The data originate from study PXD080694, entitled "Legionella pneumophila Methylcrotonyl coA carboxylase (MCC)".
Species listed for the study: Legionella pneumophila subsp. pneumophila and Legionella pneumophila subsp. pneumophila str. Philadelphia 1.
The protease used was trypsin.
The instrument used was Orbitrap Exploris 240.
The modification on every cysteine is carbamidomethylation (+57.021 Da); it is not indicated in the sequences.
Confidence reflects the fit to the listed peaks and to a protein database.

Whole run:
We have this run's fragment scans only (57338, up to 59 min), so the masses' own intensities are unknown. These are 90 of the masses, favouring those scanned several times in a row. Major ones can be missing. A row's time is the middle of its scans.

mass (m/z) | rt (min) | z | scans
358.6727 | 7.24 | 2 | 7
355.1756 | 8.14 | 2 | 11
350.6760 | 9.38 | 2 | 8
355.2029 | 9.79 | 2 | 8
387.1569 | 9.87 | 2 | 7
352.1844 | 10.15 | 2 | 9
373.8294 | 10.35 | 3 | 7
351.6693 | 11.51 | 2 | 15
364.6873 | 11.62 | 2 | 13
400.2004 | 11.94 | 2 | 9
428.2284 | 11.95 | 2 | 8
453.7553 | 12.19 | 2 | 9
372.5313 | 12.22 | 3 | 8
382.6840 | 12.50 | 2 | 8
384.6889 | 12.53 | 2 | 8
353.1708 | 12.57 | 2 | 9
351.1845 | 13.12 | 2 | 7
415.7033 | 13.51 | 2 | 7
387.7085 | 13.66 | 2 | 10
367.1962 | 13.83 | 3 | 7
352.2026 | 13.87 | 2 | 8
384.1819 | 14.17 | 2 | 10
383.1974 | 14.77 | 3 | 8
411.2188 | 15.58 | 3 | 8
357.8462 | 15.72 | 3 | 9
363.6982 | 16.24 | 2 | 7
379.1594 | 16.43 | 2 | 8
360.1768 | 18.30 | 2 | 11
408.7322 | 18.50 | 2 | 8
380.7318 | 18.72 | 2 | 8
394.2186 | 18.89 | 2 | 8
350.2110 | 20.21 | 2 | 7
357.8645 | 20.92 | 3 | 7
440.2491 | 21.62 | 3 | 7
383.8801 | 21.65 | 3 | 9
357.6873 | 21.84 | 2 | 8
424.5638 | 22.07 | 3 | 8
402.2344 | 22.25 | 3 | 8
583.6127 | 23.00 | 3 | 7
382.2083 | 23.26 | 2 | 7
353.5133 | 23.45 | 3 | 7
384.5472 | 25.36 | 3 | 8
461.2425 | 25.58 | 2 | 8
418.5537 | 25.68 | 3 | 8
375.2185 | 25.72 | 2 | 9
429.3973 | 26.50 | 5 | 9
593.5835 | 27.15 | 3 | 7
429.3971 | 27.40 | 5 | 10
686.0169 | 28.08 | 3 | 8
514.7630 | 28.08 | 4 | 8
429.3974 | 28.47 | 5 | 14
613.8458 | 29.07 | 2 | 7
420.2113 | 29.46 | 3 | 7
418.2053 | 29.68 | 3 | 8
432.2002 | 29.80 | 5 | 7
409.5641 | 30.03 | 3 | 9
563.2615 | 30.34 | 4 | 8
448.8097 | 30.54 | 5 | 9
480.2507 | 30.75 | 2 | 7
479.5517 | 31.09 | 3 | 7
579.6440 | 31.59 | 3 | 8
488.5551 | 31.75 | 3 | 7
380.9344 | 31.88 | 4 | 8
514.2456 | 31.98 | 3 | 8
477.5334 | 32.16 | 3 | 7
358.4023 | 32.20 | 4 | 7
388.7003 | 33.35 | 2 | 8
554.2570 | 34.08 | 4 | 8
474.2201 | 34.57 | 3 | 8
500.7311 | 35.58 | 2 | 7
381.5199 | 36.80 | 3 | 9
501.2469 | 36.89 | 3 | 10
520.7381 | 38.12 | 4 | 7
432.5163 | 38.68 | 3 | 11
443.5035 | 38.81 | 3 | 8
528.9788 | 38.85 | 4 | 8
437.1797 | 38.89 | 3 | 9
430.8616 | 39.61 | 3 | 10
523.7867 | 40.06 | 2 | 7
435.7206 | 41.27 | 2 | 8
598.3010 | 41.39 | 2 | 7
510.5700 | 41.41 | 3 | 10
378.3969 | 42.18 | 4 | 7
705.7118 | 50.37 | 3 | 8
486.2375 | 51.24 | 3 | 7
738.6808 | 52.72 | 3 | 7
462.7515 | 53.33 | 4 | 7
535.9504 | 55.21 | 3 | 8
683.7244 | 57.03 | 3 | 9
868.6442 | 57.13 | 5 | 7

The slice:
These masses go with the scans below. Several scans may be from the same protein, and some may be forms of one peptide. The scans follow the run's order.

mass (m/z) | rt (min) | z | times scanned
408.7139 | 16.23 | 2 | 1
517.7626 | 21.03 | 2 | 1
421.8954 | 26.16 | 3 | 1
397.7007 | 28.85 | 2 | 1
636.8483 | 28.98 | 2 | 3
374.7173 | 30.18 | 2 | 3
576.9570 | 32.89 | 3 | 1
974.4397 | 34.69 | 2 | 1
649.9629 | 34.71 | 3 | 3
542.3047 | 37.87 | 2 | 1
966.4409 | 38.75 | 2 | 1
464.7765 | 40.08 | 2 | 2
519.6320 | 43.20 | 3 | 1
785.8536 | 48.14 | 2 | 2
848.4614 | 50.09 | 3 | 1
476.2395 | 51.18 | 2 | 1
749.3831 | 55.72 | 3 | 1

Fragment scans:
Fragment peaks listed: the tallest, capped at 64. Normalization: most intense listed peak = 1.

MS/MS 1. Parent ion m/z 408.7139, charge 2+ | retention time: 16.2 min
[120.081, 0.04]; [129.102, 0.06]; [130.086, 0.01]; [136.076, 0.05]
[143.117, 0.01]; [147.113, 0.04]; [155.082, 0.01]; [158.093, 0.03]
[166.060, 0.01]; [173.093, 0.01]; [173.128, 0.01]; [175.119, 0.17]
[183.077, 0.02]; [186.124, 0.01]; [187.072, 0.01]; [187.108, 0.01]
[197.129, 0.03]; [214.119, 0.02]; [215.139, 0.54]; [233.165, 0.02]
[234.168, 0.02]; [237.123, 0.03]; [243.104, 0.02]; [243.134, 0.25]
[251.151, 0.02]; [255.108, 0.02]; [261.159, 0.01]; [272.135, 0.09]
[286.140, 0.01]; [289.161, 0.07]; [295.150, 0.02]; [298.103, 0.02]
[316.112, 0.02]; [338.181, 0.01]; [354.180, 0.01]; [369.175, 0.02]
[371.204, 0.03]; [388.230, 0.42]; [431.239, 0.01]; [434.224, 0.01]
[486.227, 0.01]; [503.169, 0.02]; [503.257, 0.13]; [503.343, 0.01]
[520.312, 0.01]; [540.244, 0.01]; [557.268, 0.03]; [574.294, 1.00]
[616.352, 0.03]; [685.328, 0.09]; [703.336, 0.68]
Match: IEADVNR
Confidence: secure, 99%
Source protein: Major outer membrane protein (lpg2961, Q5ZRC1)
Fragment assignments:
ion	m/z
y1-NH3	158.093
y1	175.119
int VN-CO	186.124
int AD	187.072
int VN	214.119
a2	215.139
b2	243.134
y2-NH3	272.135
int ADV	286.140
y2	289.161
int EAD-H2O	298.103
int EAD	316.112
y3-NH3	371.204
y3	388.230
y4-NH3	486.227
y4	503.257
y5-NH3	557.268
y5	574.294
y6-H2O	685.328
y6	703.336

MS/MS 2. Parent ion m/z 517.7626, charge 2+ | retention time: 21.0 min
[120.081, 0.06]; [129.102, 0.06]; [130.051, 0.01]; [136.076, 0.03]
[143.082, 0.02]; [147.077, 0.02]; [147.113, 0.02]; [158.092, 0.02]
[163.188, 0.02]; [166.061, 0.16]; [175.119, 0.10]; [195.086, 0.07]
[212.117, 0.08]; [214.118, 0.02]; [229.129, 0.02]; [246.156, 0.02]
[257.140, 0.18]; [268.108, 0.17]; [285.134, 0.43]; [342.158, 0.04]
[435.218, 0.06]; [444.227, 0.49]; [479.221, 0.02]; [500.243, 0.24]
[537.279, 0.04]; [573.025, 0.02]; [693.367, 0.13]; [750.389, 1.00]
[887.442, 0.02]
Match: FHGGVQYAR
Confidence: secure, 99%
Source protein: Major outer membrane protein (lpg2961, Q5ZRC1)
Fragment assignments:
ion	m/z
immonium F	120.081
immonium Y	136.076
y1-NH3	158.092
y1	175.119
int HG	195.086
int GGV	214.118
y2-NH3	229.129
y2	246.156
a2	257.140
b2	285.134
b3	342.158
y8^2+	444.227
y4	537.279
y6	693.367
y7	750.389
y8	887.442

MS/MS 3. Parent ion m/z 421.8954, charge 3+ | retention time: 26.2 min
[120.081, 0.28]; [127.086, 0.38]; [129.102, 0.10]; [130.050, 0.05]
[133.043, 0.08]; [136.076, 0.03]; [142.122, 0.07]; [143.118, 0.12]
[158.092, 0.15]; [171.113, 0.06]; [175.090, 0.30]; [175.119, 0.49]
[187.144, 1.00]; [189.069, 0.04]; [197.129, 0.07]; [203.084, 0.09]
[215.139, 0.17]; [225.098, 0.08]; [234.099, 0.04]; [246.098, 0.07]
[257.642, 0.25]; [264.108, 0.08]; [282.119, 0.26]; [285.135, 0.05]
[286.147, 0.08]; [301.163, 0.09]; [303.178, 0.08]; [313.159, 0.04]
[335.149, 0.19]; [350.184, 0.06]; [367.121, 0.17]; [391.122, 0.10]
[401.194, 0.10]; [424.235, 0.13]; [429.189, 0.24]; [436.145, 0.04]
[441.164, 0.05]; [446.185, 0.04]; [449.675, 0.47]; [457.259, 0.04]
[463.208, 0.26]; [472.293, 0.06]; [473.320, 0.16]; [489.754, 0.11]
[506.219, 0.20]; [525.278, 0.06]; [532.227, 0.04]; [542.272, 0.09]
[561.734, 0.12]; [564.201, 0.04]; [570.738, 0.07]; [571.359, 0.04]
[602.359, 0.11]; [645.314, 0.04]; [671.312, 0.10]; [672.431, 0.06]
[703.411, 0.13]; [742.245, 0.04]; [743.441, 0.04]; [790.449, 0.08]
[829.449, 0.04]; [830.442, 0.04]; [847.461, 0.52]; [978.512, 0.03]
Match: TIAMGTTDGLKR
Confidence: secure, 99%
Source protein: ATP synthase subunit beta (atpD, Q5ZRA1)
Fragment assignments:
ion	m/z
y1-NH3	158.092
y1	175.119
a2	187.144
b2-H2O	197.129
b2	215.139
y8^2+	424.235
y4	473.320
y9^2+	489.754
y10^2+	525.278
y7	790.449
y8-H2O	829.449
y8-NH3	830.442
y8	847.461
y9	978.512

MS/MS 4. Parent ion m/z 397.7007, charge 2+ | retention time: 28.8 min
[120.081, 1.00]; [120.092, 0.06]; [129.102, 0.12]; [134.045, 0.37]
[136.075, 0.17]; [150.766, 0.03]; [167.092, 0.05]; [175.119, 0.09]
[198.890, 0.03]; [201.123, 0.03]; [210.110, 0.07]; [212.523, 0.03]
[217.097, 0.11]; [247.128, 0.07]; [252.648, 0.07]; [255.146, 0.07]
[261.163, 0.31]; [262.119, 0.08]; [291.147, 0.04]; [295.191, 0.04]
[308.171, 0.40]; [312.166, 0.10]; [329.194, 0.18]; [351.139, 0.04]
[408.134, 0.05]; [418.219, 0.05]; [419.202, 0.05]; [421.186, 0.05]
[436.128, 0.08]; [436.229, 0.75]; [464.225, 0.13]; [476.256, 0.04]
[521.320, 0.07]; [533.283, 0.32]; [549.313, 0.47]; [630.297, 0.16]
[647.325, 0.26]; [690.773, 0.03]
Match: FNGFGPR
Confidence: secure, 98%
Source protein: Major outer membrane protein (lpg2961, Q5ZRC1)
Fragment assignments:
ion	m/z
immonium F	120.081
y1	175.119
y2-NH3	255.146
b2	262.119
a3	291.147
y3-NH3	312.166
y3	329.194
y4	476.256
y5	533.283
y6-NH3	630.297
y6	647.325

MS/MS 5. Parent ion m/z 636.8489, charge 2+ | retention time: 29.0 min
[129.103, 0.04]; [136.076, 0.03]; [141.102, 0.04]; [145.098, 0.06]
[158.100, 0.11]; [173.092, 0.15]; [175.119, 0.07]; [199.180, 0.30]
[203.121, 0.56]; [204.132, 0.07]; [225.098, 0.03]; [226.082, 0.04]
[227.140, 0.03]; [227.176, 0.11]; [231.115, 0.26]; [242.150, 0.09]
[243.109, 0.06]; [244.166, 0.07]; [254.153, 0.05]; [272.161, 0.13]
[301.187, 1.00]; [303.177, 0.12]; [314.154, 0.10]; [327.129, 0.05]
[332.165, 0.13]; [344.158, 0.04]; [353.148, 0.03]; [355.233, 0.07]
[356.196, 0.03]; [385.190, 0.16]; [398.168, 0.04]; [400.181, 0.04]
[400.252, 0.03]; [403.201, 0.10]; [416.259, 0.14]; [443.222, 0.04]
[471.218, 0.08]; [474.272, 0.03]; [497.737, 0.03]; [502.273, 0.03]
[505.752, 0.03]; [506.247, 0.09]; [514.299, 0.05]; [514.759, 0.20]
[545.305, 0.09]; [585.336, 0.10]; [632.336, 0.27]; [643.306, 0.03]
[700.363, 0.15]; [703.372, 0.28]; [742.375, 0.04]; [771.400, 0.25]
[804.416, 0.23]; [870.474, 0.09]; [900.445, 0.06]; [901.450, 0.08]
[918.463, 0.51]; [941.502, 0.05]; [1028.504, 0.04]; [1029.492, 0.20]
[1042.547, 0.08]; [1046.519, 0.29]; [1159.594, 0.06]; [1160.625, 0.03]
Match: LLQQTGTLNER
Confidence: secure, 99%
Source protein: Large ribosomal subunit assembly factor BipA (bipA, Q5ZRQ8)
Fragment assignments:
ion	m/z
y1	175.119
a2	199.180
b2	227.176
int GTL	272.161
b3	355.233
y9-H2O^2+	514.759
y5	632.336
y8-H2O	900.445
y8	918.463
y9-H2O	1028.504
y9-NH3	1029.492
y9	1046.519

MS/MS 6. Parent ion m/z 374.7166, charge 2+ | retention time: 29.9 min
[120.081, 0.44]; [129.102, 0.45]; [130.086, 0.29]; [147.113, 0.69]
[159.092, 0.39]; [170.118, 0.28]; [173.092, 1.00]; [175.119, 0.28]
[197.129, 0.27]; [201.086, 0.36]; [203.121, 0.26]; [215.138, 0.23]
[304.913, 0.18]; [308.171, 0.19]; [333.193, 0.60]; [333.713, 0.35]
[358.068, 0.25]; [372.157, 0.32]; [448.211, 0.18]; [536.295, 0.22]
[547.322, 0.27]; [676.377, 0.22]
Match: no reliable match

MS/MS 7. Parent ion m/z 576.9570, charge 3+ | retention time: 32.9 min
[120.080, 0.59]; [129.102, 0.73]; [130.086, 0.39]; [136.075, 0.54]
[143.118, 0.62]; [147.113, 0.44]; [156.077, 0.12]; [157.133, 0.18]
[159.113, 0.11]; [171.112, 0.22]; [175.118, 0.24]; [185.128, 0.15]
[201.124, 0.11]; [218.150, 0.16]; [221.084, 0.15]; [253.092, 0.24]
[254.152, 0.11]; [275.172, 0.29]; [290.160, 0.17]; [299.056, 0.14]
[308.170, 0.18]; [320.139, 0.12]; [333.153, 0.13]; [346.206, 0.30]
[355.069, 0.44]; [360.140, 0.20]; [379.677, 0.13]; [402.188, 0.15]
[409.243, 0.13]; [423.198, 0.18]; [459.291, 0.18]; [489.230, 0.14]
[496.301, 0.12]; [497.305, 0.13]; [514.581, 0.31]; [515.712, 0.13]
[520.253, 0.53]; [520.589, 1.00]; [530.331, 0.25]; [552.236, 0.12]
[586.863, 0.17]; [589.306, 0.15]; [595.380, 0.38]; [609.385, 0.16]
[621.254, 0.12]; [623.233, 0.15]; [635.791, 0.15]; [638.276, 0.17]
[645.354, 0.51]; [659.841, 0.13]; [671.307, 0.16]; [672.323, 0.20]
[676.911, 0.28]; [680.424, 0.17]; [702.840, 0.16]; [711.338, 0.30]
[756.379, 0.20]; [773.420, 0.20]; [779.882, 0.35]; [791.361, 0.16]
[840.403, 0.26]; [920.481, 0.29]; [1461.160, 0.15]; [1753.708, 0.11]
Match: AVHDEKEFQDALAGAK
Confidence: favoured, 75%
Fragment assignments:
ion	m/z
immonium F	120.080
y1-H2O	129.102
y1-NH3	130.086
a2	143.118
y1	147.113
int AL-CO	157.133
b2	171.112
int AL	185.128
y2-NH3	201.124
y2	218.150
int HD	253.092
y3	275.172
b3-H2O	290.160
b3	308.170
y4	346.206
b4	423.198
y5	459.291
y14^3+	520.253
y6	530.331
b5	552.236
y11^2+	589.306
b11^2+	635.791
y7	645.354
y13-NH3^2+	702.840
y13^2+	711.338
y8-NH3	756.379
y8	773.420
y14^2+	779.882
b7-H2O	791.361
y9	920.481

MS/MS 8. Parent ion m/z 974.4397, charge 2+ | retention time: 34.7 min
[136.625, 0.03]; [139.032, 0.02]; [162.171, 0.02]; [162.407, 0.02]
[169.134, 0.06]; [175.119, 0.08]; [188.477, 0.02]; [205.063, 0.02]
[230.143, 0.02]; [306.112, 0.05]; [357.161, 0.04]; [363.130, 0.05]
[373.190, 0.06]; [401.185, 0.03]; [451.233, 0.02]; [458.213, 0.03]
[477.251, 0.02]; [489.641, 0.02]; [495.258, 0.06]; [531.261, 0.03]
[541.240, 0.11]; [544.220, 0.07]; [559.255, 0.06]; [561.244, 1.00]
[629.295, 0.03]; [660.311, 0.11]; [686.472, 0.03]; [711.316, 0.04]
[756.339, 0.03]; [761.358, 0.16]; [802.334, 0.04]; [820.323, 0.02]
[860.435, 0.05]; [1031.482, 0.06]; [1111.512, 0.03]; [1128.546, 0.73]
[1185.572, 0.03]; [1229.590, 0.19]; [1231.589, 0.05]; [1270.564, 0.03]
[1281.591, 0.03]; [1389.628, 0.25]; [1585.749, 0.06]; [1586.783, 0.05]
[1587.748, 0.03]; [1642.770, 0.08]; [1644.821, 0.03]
Match: GTM[Oxidation]GPVCTPGNVTVPCER
Confidence: secure, 99%
Source protein: Major outer membrane protein (lpg2961, Q5ZRC1)
Fragment assignments:
ion	m/z
y1	175.119
int M[Oxidation]G	205.063
b3	306.112
int PVC	357.161
b4	363.130
int M[Oxidation]GPV	401.185
b6-CH4SO	495.258
a6	531.261
b6-H2O	541.240
y4-NH3	544.220
b6	559.255
y4	561.244
y5	660.311
b8-CH4SO	756.339
y6	761.358
b8-H2O	802.334
b8	820.323
y7	860.435
y9	1031.482
y10-NH3	1111.512
y10	1128.546
y11	1229.590
b13-H2O	1270.564
y12	1389.628
y14	1585.749
y15	1642.770

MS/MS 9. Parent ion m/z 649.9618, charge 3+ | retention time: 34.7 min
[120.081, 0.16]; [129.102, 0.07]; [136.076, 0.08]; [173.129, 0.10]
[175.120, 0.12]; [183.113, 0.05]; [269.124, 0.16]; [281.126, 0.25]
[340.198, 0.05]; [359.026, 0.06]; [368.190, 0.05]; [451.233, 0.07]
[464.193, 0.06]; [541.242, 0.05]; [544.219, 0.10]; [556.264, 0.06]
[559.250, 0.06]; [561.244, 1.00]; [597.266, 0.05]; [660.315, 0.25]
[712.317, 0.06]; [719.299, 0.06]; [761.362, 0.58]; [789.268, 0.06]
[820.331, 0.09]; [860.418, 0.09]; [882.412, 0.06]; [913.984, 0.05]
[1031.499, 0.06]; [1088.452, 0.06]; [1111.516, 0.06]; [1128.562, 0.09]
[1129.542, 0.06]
Same neutral mass as scan 8, in a different charge state and at about the same time. Recurring here: scan 8's b8, y1, y4, y5, y6, y7, y9 and y10.
Match: GTM[Oxidation]GPVCTPGNVTVPCER
Confidence: probable, 90%
Other contenders: GTMGP[Oxidation]VCTPGNVTVPCER, outside chance, 5%
The fragments leave the site open.
Source protein: Major outer membrane protein (lpg2961, Q5ZRC1)
Fragment assignments (best match):
ion	m/z
y1	175.120
int PGN	269.124
y4^2+	281.126
y3	464.193
b6-H2O	541.242
y4-NH3	544.219
y10-NH3^2+	556.264
b6	559.250
y4	561.244
y5	660.315
y6	761.362
b8	820.331
y7	860.418
y9	1031.499
b11	1088.452
y10-NH3	1111.516
y10	1128.562

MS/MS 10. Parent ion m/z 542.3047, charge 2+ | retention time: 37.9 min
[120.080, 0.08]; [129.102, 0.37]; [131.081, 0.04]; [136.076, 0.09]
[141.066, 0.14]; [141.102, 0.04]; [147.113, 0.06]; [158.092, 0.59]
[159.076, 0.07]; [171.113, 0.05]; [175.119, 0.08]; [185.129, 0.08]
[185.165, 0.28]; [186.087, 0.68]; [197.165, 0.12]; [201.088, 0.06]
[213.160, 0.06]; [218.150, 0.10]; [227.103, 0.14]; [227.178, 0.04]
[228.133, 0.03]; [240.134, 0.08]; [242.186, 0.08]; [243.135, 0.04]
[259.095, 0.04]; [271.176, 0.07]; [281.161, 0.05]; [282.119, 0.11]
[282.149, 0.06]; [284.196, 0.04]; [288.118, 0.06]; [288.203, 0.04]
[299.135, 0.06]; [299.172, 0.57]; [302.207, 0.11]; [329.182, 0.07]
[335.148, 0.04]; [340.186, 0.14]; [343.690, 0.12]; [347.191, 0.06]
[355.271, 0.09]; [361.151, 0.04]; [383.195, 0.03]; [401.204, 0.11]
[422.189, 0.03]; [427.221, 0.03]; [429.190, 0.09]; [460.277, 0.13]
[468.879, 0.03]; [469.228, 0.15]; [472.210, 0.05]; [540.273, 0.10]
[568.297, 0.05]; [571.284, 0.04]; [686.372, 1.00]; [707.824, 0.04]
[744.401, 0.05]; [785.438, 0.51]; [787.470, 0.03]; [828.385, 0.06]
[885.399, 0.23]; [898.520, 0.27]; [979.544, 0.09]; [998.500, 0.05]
Match: NAIVPELEAK
Confidence: secure, 99%
Source protein: Major outer membrane protein (lpg2961, Q5ZRC1)
Fragment assignments:
ion	m/z
y1-H2O	129.102
y1	147.113
a2	158.092
int AI	185.129
int IV-CO	185.165
b2	186.087
int EA	201.088
int IV	213.160
y2	218.150
int PE	227.103
int EL	243.135
a3	271.176
b3-H2O	281.161
int AIV	284.196
b3	299.172
y3-H2O	329.182
int PEL	340.186
y6^2+	343.690
y3	347.191
y4	460.277
int PELE	469.228
y6	686.372
y7	785.438
y8	898.520

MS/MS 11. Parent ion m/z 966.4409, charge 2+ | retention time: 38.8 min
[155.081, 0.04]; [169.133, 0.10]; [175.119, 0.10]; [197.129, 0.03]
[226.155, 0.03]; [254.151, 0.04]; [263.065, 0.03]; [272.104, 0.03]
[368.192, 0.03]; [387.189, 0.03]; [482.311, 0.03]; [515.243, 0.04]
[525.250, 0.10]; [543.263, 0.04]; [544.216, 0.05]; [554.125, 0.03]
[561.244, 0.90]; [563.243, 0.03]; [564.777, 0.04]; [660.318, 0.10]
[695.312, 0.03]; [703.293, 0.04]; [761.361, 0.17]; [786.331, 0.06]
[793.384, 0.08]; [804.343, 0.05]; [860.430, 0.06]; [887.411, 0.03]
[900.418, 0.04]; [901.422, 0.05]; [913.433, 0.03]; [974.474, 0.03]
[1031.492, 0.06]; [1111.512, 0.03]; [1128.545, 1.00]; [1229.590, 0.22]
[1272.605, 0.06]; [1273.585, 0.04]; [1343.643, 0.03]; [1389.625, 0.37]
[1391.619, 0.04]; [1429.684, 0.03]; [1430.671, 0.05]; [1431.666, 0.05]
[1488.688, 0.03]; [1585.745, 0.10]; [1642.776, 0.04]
Against scan 9, this peptide measures about 16.00 Da lighter. The peaks in common include scan 9's y1, y4, y5, y6, y7, y9 and y10. Moved by the same mass: that scan's b6 to 543.263, b8 to 804.343.
Match: GTMGPVCTPGNVTVPCER
Confidence: secure, 99%
Source protein: Major outer membrane protein (lpg2961, Q5ZRC1)
Fragment assignments:
ion	m/z
int GP	155.081
int PV-CO	169.133
y1	175.119
int PV	197.129
int GPV	254.151
b3-H2O	272.104
int PGNV	368.192
b6-H2O	525.250
b6	543.263
y4-NH3	544.216
y4	561.244
y10^2+	564.777
y5	660.318
y12^2+	695.312
b7	703.293
y6	761.361
b8-H2O	786.331
y14^2+	793.384
b8	804.343
y7	860.430
y16^2+	887.411
y8	974.474
y9	1031.492
y10-NH3	1111.512
y10	1128.545
y11	1229.590
y12	1389.625
y13	1488.688
y14	1585.745
y15	1642.776

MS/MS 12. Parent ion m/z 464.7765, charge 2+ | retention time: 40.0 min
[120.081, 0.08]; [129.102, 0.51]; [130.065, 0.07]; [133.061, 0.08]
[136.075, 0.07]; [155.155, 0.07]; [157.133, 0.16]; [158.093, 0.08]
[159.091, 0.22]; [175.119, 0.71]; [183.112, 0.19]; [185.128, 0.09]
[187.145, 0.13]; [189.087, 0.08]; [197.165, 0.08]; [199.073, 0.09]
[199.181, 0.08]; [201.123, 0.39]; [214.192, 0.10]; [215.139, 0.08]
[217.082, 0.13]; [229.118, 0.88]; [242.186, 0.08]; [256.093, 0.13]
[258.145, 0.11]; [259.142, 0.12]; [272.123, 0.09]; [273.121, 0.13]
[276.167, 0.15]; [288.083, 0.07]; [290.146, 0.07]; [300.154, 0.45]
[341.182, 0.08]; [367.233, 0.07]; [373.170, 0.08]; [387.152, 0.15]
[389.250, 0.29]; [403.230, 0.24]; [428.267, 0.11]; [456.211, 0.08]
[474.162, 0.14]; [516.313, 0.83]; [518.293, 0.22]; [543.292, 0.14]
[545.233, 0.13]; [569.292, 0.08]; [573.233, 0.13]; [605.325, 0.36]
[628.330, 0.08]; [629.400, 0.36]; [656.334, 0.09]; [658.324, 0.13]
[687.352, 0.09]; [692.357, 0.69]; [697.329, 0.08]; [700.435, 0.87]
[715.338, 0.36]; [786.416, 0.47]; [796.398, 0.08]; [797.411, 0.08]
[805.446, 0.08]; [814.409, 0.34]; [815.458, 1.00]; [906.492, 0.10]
Match: IDALIIRD
Confidence: secure, 99%
Source protein: Recombinase family protein (D1H98_16230, A0A3A6UZH3)
Fragment assignments:
ion	m/z
a2	201.123
b2	229.118
y2-NH3	273.121
y2	290.146
b3	300.154
b7-H2O^2+	389.250
y3	403.230
y4	516.313
y5	629.400
y6	700.435
y7	815.458
Apparently also in the isolation window: IDTGVTLSSEITR/3 at m/z 464.58, with y1 175.119, y2 276.167, y4 518.293, y5 605.325, y6 692.357, y7 805.446, y8 906.492

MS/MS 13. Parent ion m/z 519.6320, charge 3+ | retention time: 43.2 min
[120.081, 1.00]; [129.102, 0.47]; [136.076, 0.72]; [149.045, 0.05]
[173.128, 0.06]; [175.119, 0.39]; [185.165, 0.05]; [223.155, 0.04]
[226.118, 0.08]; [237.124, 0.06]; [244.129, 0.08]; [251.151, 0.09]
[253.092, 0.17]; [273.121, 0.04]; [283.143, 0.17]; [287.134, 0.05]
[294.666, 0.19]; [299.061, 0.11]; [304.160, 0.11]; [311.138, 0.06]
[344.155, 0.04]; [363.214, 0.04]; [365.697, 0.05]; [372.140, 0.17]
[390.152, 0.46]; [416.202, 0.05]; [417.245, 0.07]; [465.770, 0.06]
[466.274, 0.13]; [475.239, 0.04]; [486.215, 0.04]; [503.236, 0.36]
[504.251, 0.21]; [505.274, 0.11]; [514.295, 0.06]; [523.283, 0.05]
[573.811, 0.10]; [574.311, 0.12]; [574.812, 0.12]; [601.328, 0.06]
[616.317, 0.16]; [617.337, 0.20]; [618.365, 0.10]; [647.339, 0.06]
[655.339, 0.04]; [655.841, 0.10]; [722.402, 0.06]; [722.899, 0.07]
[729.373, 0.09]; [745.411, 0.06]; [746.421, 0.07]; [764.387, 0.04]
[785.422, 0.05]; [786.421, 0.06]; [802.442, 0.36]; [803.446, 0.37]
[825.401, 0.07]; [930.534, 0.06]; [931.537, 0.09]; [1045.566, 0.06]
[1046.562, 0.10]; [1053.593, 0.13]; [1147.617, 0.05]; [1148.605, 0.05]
Match: IPVGHPELLSPIER
Confidence: probable, 90%
Source protein: Type IV secretion protein Dot (lpg0081, Q5ZZD0)
Fragment assignments:
ion	m/z
y1	175.119
y2-NH3	287.134
y2	304.160
b7^2+	365.697
y3	417.245
y4	514.295
y5	601.328
b12-H2O^2+	618.365
y13^2+	722.402
y13^2+ 13C	722.899
y9	1053.593
Apparently also in the isolation window: DHHLIFYTDKGQLSIER/4 at m/z 518.77, with b2 253.092, b3 390.152, b4 503.236, b5 616.317, y7 802.442, y8 930.534, y9 1045.566

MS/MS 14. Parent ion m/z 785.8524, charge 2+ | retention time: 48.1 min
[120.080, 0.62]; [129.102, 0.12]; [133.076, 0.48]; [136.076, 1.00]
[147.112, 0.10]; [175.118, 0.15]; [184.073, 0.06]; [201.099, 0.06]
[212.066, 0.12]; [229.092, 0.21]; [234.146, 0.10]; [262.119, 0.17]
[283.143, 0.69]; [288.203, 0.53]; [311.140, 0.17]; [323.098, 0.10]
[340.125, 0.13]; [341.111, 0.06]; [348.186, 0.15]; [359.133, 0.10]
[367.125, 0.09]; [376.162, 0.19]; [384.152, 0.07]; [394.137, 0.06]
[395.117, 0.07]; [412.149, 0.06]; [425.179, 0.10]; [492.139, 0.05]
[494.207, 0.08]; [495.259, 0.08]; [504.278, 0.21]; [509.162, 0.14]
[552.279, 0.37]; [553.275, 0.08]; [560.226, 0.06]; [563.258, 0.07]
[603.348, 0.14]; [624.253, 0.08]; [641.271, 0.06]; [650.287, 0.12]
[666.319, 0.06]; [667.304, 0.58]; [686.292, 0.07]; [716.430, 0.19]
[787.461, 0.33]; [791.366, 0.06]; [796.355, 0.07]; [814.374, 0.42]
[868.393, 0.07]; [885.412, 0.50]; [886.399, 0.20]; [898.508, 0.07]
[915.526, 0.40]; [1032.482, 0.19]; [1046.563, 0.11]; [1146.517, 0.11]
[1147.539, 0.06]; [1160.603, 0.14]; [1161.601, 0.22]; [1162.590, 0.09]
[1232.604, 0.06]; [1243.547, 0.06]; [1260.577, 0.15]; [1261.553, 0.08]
Match: YFNNFAFN[Deamidated]GFNSK
Confidence: secure, 99%
Source protein: Major outer membrane protein (lpg2961, Q5ZRC1)
Fragment assignments:
ion	m/z
immonium F	120.080
y1-H2O	129.102
immonium Y	136.076
y1	147.112
int NN-CO	201.099
int NN	229.092
y2	234.146
int FN	262.119
a2	283.143
b2	311.140
y3	348.186
int FNN	376.162
b3	425.179
y4	495.259
y5	552.279
y6-NH3	650.287
y6	667.304
b5	686.292
y7-H2O	796.355
y7	814.374
y8-NH3	868.393
y8	885.412
b7-H2O	886.399
y9	1032.482
y10	1146.517
y11-NH3	1243.547
y11	1260.577

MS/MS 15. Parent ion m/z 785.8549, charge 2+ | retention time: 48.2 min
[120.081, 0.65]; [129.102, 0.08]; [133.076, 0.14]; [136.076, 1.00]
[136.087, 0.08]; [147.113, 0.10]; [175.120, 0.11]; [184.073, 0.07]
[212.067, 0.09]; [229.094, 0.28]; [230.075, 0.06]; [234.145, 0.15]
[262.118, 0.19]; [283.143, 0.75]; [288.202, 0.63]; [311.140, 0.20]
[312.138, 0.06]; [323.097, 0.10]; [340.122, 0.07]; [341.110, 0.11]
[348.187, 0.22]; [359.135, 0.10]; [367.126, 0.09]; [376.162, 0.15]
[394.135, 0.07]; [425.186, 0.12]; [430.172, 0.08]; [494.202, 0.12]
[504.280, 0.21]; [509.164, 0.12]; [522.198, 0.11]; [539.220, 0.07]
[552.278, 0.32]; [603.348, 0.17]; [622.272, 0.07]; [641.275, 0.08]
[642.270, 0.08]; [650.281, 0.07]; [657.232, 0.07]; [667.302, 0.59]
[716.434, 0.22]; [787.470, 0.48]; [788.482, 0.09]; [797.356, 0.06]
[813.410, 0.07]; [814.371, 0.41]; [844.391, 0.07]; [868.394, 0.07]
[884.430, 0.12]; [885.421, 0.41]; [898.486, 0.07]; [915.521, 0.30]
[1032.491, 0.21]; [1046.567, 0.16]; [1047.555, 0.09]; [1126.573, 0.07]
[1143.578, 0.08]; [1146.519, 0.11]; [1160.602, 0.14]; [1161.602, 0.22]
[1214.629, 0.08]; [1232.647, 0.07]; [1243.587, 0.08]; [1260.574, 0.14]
The same precursor as scan 14 and at about the same time. Recurring here: that scan's y3, y5, y6, y7, y8, y9, y10 and y11.
Match: YFNNFAFN[Deamidated]GFNSK
Confidence: secure, 99%
Source protein: Major outer membrane protein (lpg2961, Q5ZRC1)
Fragment assignments:
ion	m/z
immonium F	120.081
y1-H2O	129.102
immonium Y	136.076
y1	147.113
int NN	229.094
y2	234.145
int FN	262.118
a2	283.143
b2	311.140
y3	348.187
int FNN	376.162
b3	425.186
b4-NH3	522.198
b4	539.220
y5	552.278
y11-NH3^2+	622.272
y6-NH3	650.281
y6	667.302
y7-NH3	797.356
y7	814.371
y8-NH3	868.394
y8	885.421
y9	1032.491
y10	1146.519
y11	1260.574

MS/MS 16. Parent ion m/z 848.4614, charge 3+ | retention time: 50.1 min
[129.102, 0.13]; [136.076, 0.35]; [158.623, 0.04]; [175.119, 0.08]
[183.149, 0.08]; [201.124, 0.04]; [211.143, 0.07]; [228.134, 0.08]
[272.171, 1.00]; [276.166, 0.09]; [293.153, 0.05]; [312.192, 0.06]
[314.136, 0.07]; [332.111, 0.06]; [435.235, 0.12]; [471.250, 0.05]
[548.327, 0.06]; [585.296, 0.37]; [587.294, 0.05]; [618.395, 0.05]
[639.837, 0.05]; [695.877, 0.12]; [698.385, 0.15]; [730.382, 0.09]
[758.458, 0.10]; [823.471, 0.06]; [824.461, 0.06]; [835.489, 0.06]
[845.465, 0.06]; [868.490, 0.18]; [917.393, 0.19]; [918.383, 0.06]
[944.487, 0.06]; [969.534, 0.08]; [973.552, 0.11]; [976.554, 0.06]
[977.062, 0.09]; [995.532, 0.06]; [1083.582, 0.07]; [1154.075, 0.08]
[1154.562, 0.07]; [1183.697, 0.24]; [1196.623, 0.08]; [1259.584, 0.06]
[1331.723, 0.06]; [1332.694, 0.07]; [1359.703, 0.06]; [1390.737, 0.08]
Match: IVSSHSLVTASGGYPLTNPLLPYR via the M+1 peak
Confidence: probable, 90%
Source protein: Type IV secretion protein Dot (lpg0081, Q5ZZD0)
Fragment assignments:
ion	m/z
immonium Y	136.076
y1	175.119
int PLT	312.192
y3	435.235
y4	548.327
y6	758.458
b8	823.471
y8	973.552
y10	1183.697
b13	1196.623
b14	1359.703

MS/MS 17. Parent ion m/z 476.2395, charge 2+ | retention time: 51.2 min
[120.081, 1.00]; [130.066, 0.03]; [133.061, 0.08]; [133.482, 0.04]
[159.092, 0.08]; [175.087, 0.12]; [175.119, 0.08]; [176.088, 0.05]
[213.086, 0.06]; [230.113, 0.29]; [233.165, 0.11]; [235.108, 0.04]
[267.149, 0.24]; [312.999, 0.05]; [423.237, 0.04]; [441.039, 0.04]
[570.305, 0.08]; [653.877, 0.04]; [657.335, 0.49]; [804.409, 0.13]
Match: FFSFFTR
Confidence: secure, 99%
Source protein: Type IV secretion protein Dot (lpg0081, Q5ZZD0)
Fragment assignments:
ion	m/z
immonium F	120.081
y1	175.119
int FS	235.108
a2	267.149
y3	423.237
y4	570.305
y5	657.335
y6	804.409

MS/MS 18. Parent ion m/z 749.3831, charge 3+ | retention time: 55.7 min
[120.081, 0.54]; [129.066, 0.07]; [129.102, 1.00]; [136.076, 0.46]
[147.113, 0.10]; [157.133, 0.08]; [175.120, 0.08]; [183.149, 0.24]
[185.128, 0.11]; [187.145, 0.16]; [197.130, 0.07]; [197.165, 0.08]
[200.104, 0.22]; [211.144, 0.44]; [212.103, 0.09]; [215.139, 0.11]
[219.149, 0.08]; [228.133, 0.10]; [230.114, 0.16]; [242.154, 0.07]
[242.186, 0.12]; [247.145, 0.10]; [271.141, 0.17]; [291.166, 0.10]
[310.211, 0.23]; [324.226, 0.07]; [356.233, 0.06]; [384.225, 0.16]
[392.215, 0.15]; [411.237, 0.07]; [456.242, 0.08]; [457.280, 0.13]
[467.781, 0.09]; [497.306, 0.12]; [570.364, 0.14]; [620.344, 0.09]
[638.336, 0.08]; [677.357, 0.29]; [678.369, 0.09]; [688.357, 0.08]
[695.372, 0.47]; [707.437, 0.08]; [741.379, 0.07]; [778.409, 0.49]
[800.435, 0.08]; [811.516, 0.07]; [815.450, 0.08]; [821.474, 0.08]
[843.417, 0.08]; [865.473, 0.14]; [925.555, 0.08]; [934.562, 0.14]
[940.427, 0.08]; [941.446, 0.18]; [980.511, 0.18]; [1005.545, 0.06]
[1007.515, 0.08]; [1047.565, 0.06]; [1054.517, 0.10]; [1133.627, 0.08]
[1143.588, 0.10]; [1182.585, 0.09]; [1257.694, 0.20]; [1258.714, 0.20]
Match: GAAAILVGTSDFYDGIGFVTGSK
Confidence: secure, 99%
Source protein: Major outer membrane protein (lpg2961, Q5ZRC1)
Fragment assignments:
ion	m/z
immonium F	120.081
b2	129.066
y1-H2O	129.102
immonium Y	136.076
y1	147.113
b3	200.104
int GIG	228.133
b4	271.141
y3	291.166
a5	356.233
b5	384.225
y4	392.215
b6	497.306
y6-H2O	620.344
y7-H2O	677.357
y7	695.372
y9	865.473
y10	980.511

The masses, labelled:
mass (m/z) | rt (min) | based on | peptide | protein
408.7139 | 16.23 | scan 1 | IEADVNR | Major outer membrane protein (Q5ZRC1)
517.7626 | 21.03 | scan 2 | FHGGVQYAR | Major outer membrane protein (Q5ZRC1)
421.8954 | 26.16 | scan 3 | TIAMGTTDGLKR | atpD
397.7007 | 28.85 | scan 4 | FNGFGPR | Major outer membrane protein (Q5ZRC1)
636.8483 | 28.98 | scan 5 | LLQQTGTLNER | bipA
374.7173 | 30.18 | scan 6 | unknown | -
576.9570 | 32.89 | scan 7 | AVHDEKEFQDALAGAK (uncertain) | -
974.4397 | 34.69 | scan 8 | GTM[Oxidation]GPVCTPGNVTVPCER | Major outer membrane protein (Q5ZRC1)
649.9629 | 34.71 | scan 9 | GTM[Oxidation]GPVCTPGNVTVPCER (site uncertain) | Major outer membrane protein (Q5ZRC1)
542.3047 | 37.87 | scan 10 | NAIVPELEAK | Major outer membrane protein (Q5ZRC1)
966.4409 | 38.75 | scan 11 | GTMGPVCTPGNVTVPCER | Major outer membrane protein (Q5ZRC1)
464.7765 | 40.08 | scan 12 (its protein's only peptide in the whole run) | IDALIIRD | Recombinase family protein (A0A3A6UZH3) (rests on one peptide)
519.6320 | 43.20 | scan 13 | IPVGHPELLSPIER | Type IV secretion protein Dot (Q5ZZD0)
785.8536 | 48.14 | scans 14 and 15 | YFNNFAFN[Deamidated]GFNSK | Major outer membrane protein (Q5ZRC1)
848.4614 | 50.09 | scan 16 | IVSSHSLVTASGGYPLTNPLLPYR via the M+1 peak | Type IV secretion protein Dot (Q5ZZD0)
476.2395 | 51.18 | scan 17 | FFSFFTR | Type IV secretion protein Dot (Q5ZZD0)
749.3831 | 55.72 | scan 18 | GAAAILVGTSDFYDGIGFVTGSK | Major outer membrane protein (Q5ZRC1)

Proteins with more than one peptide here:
- Scans 1, 2, 4, 8, 9, 10, 11, 14, 15 and 18: 7 peptides of Major outer membrane protein (lpg2961, Q5ZRC1). These scans cover residues 22-39, 146-181 and 200-232 of its 288 residues.
- Scans 13, 16 and 17: 3 peptides of Type IV secretion protein Dot (lpg0081, Q5ZZD0). These scans cover residues 5-11, 101-114 and 121-144 of its 441 residues.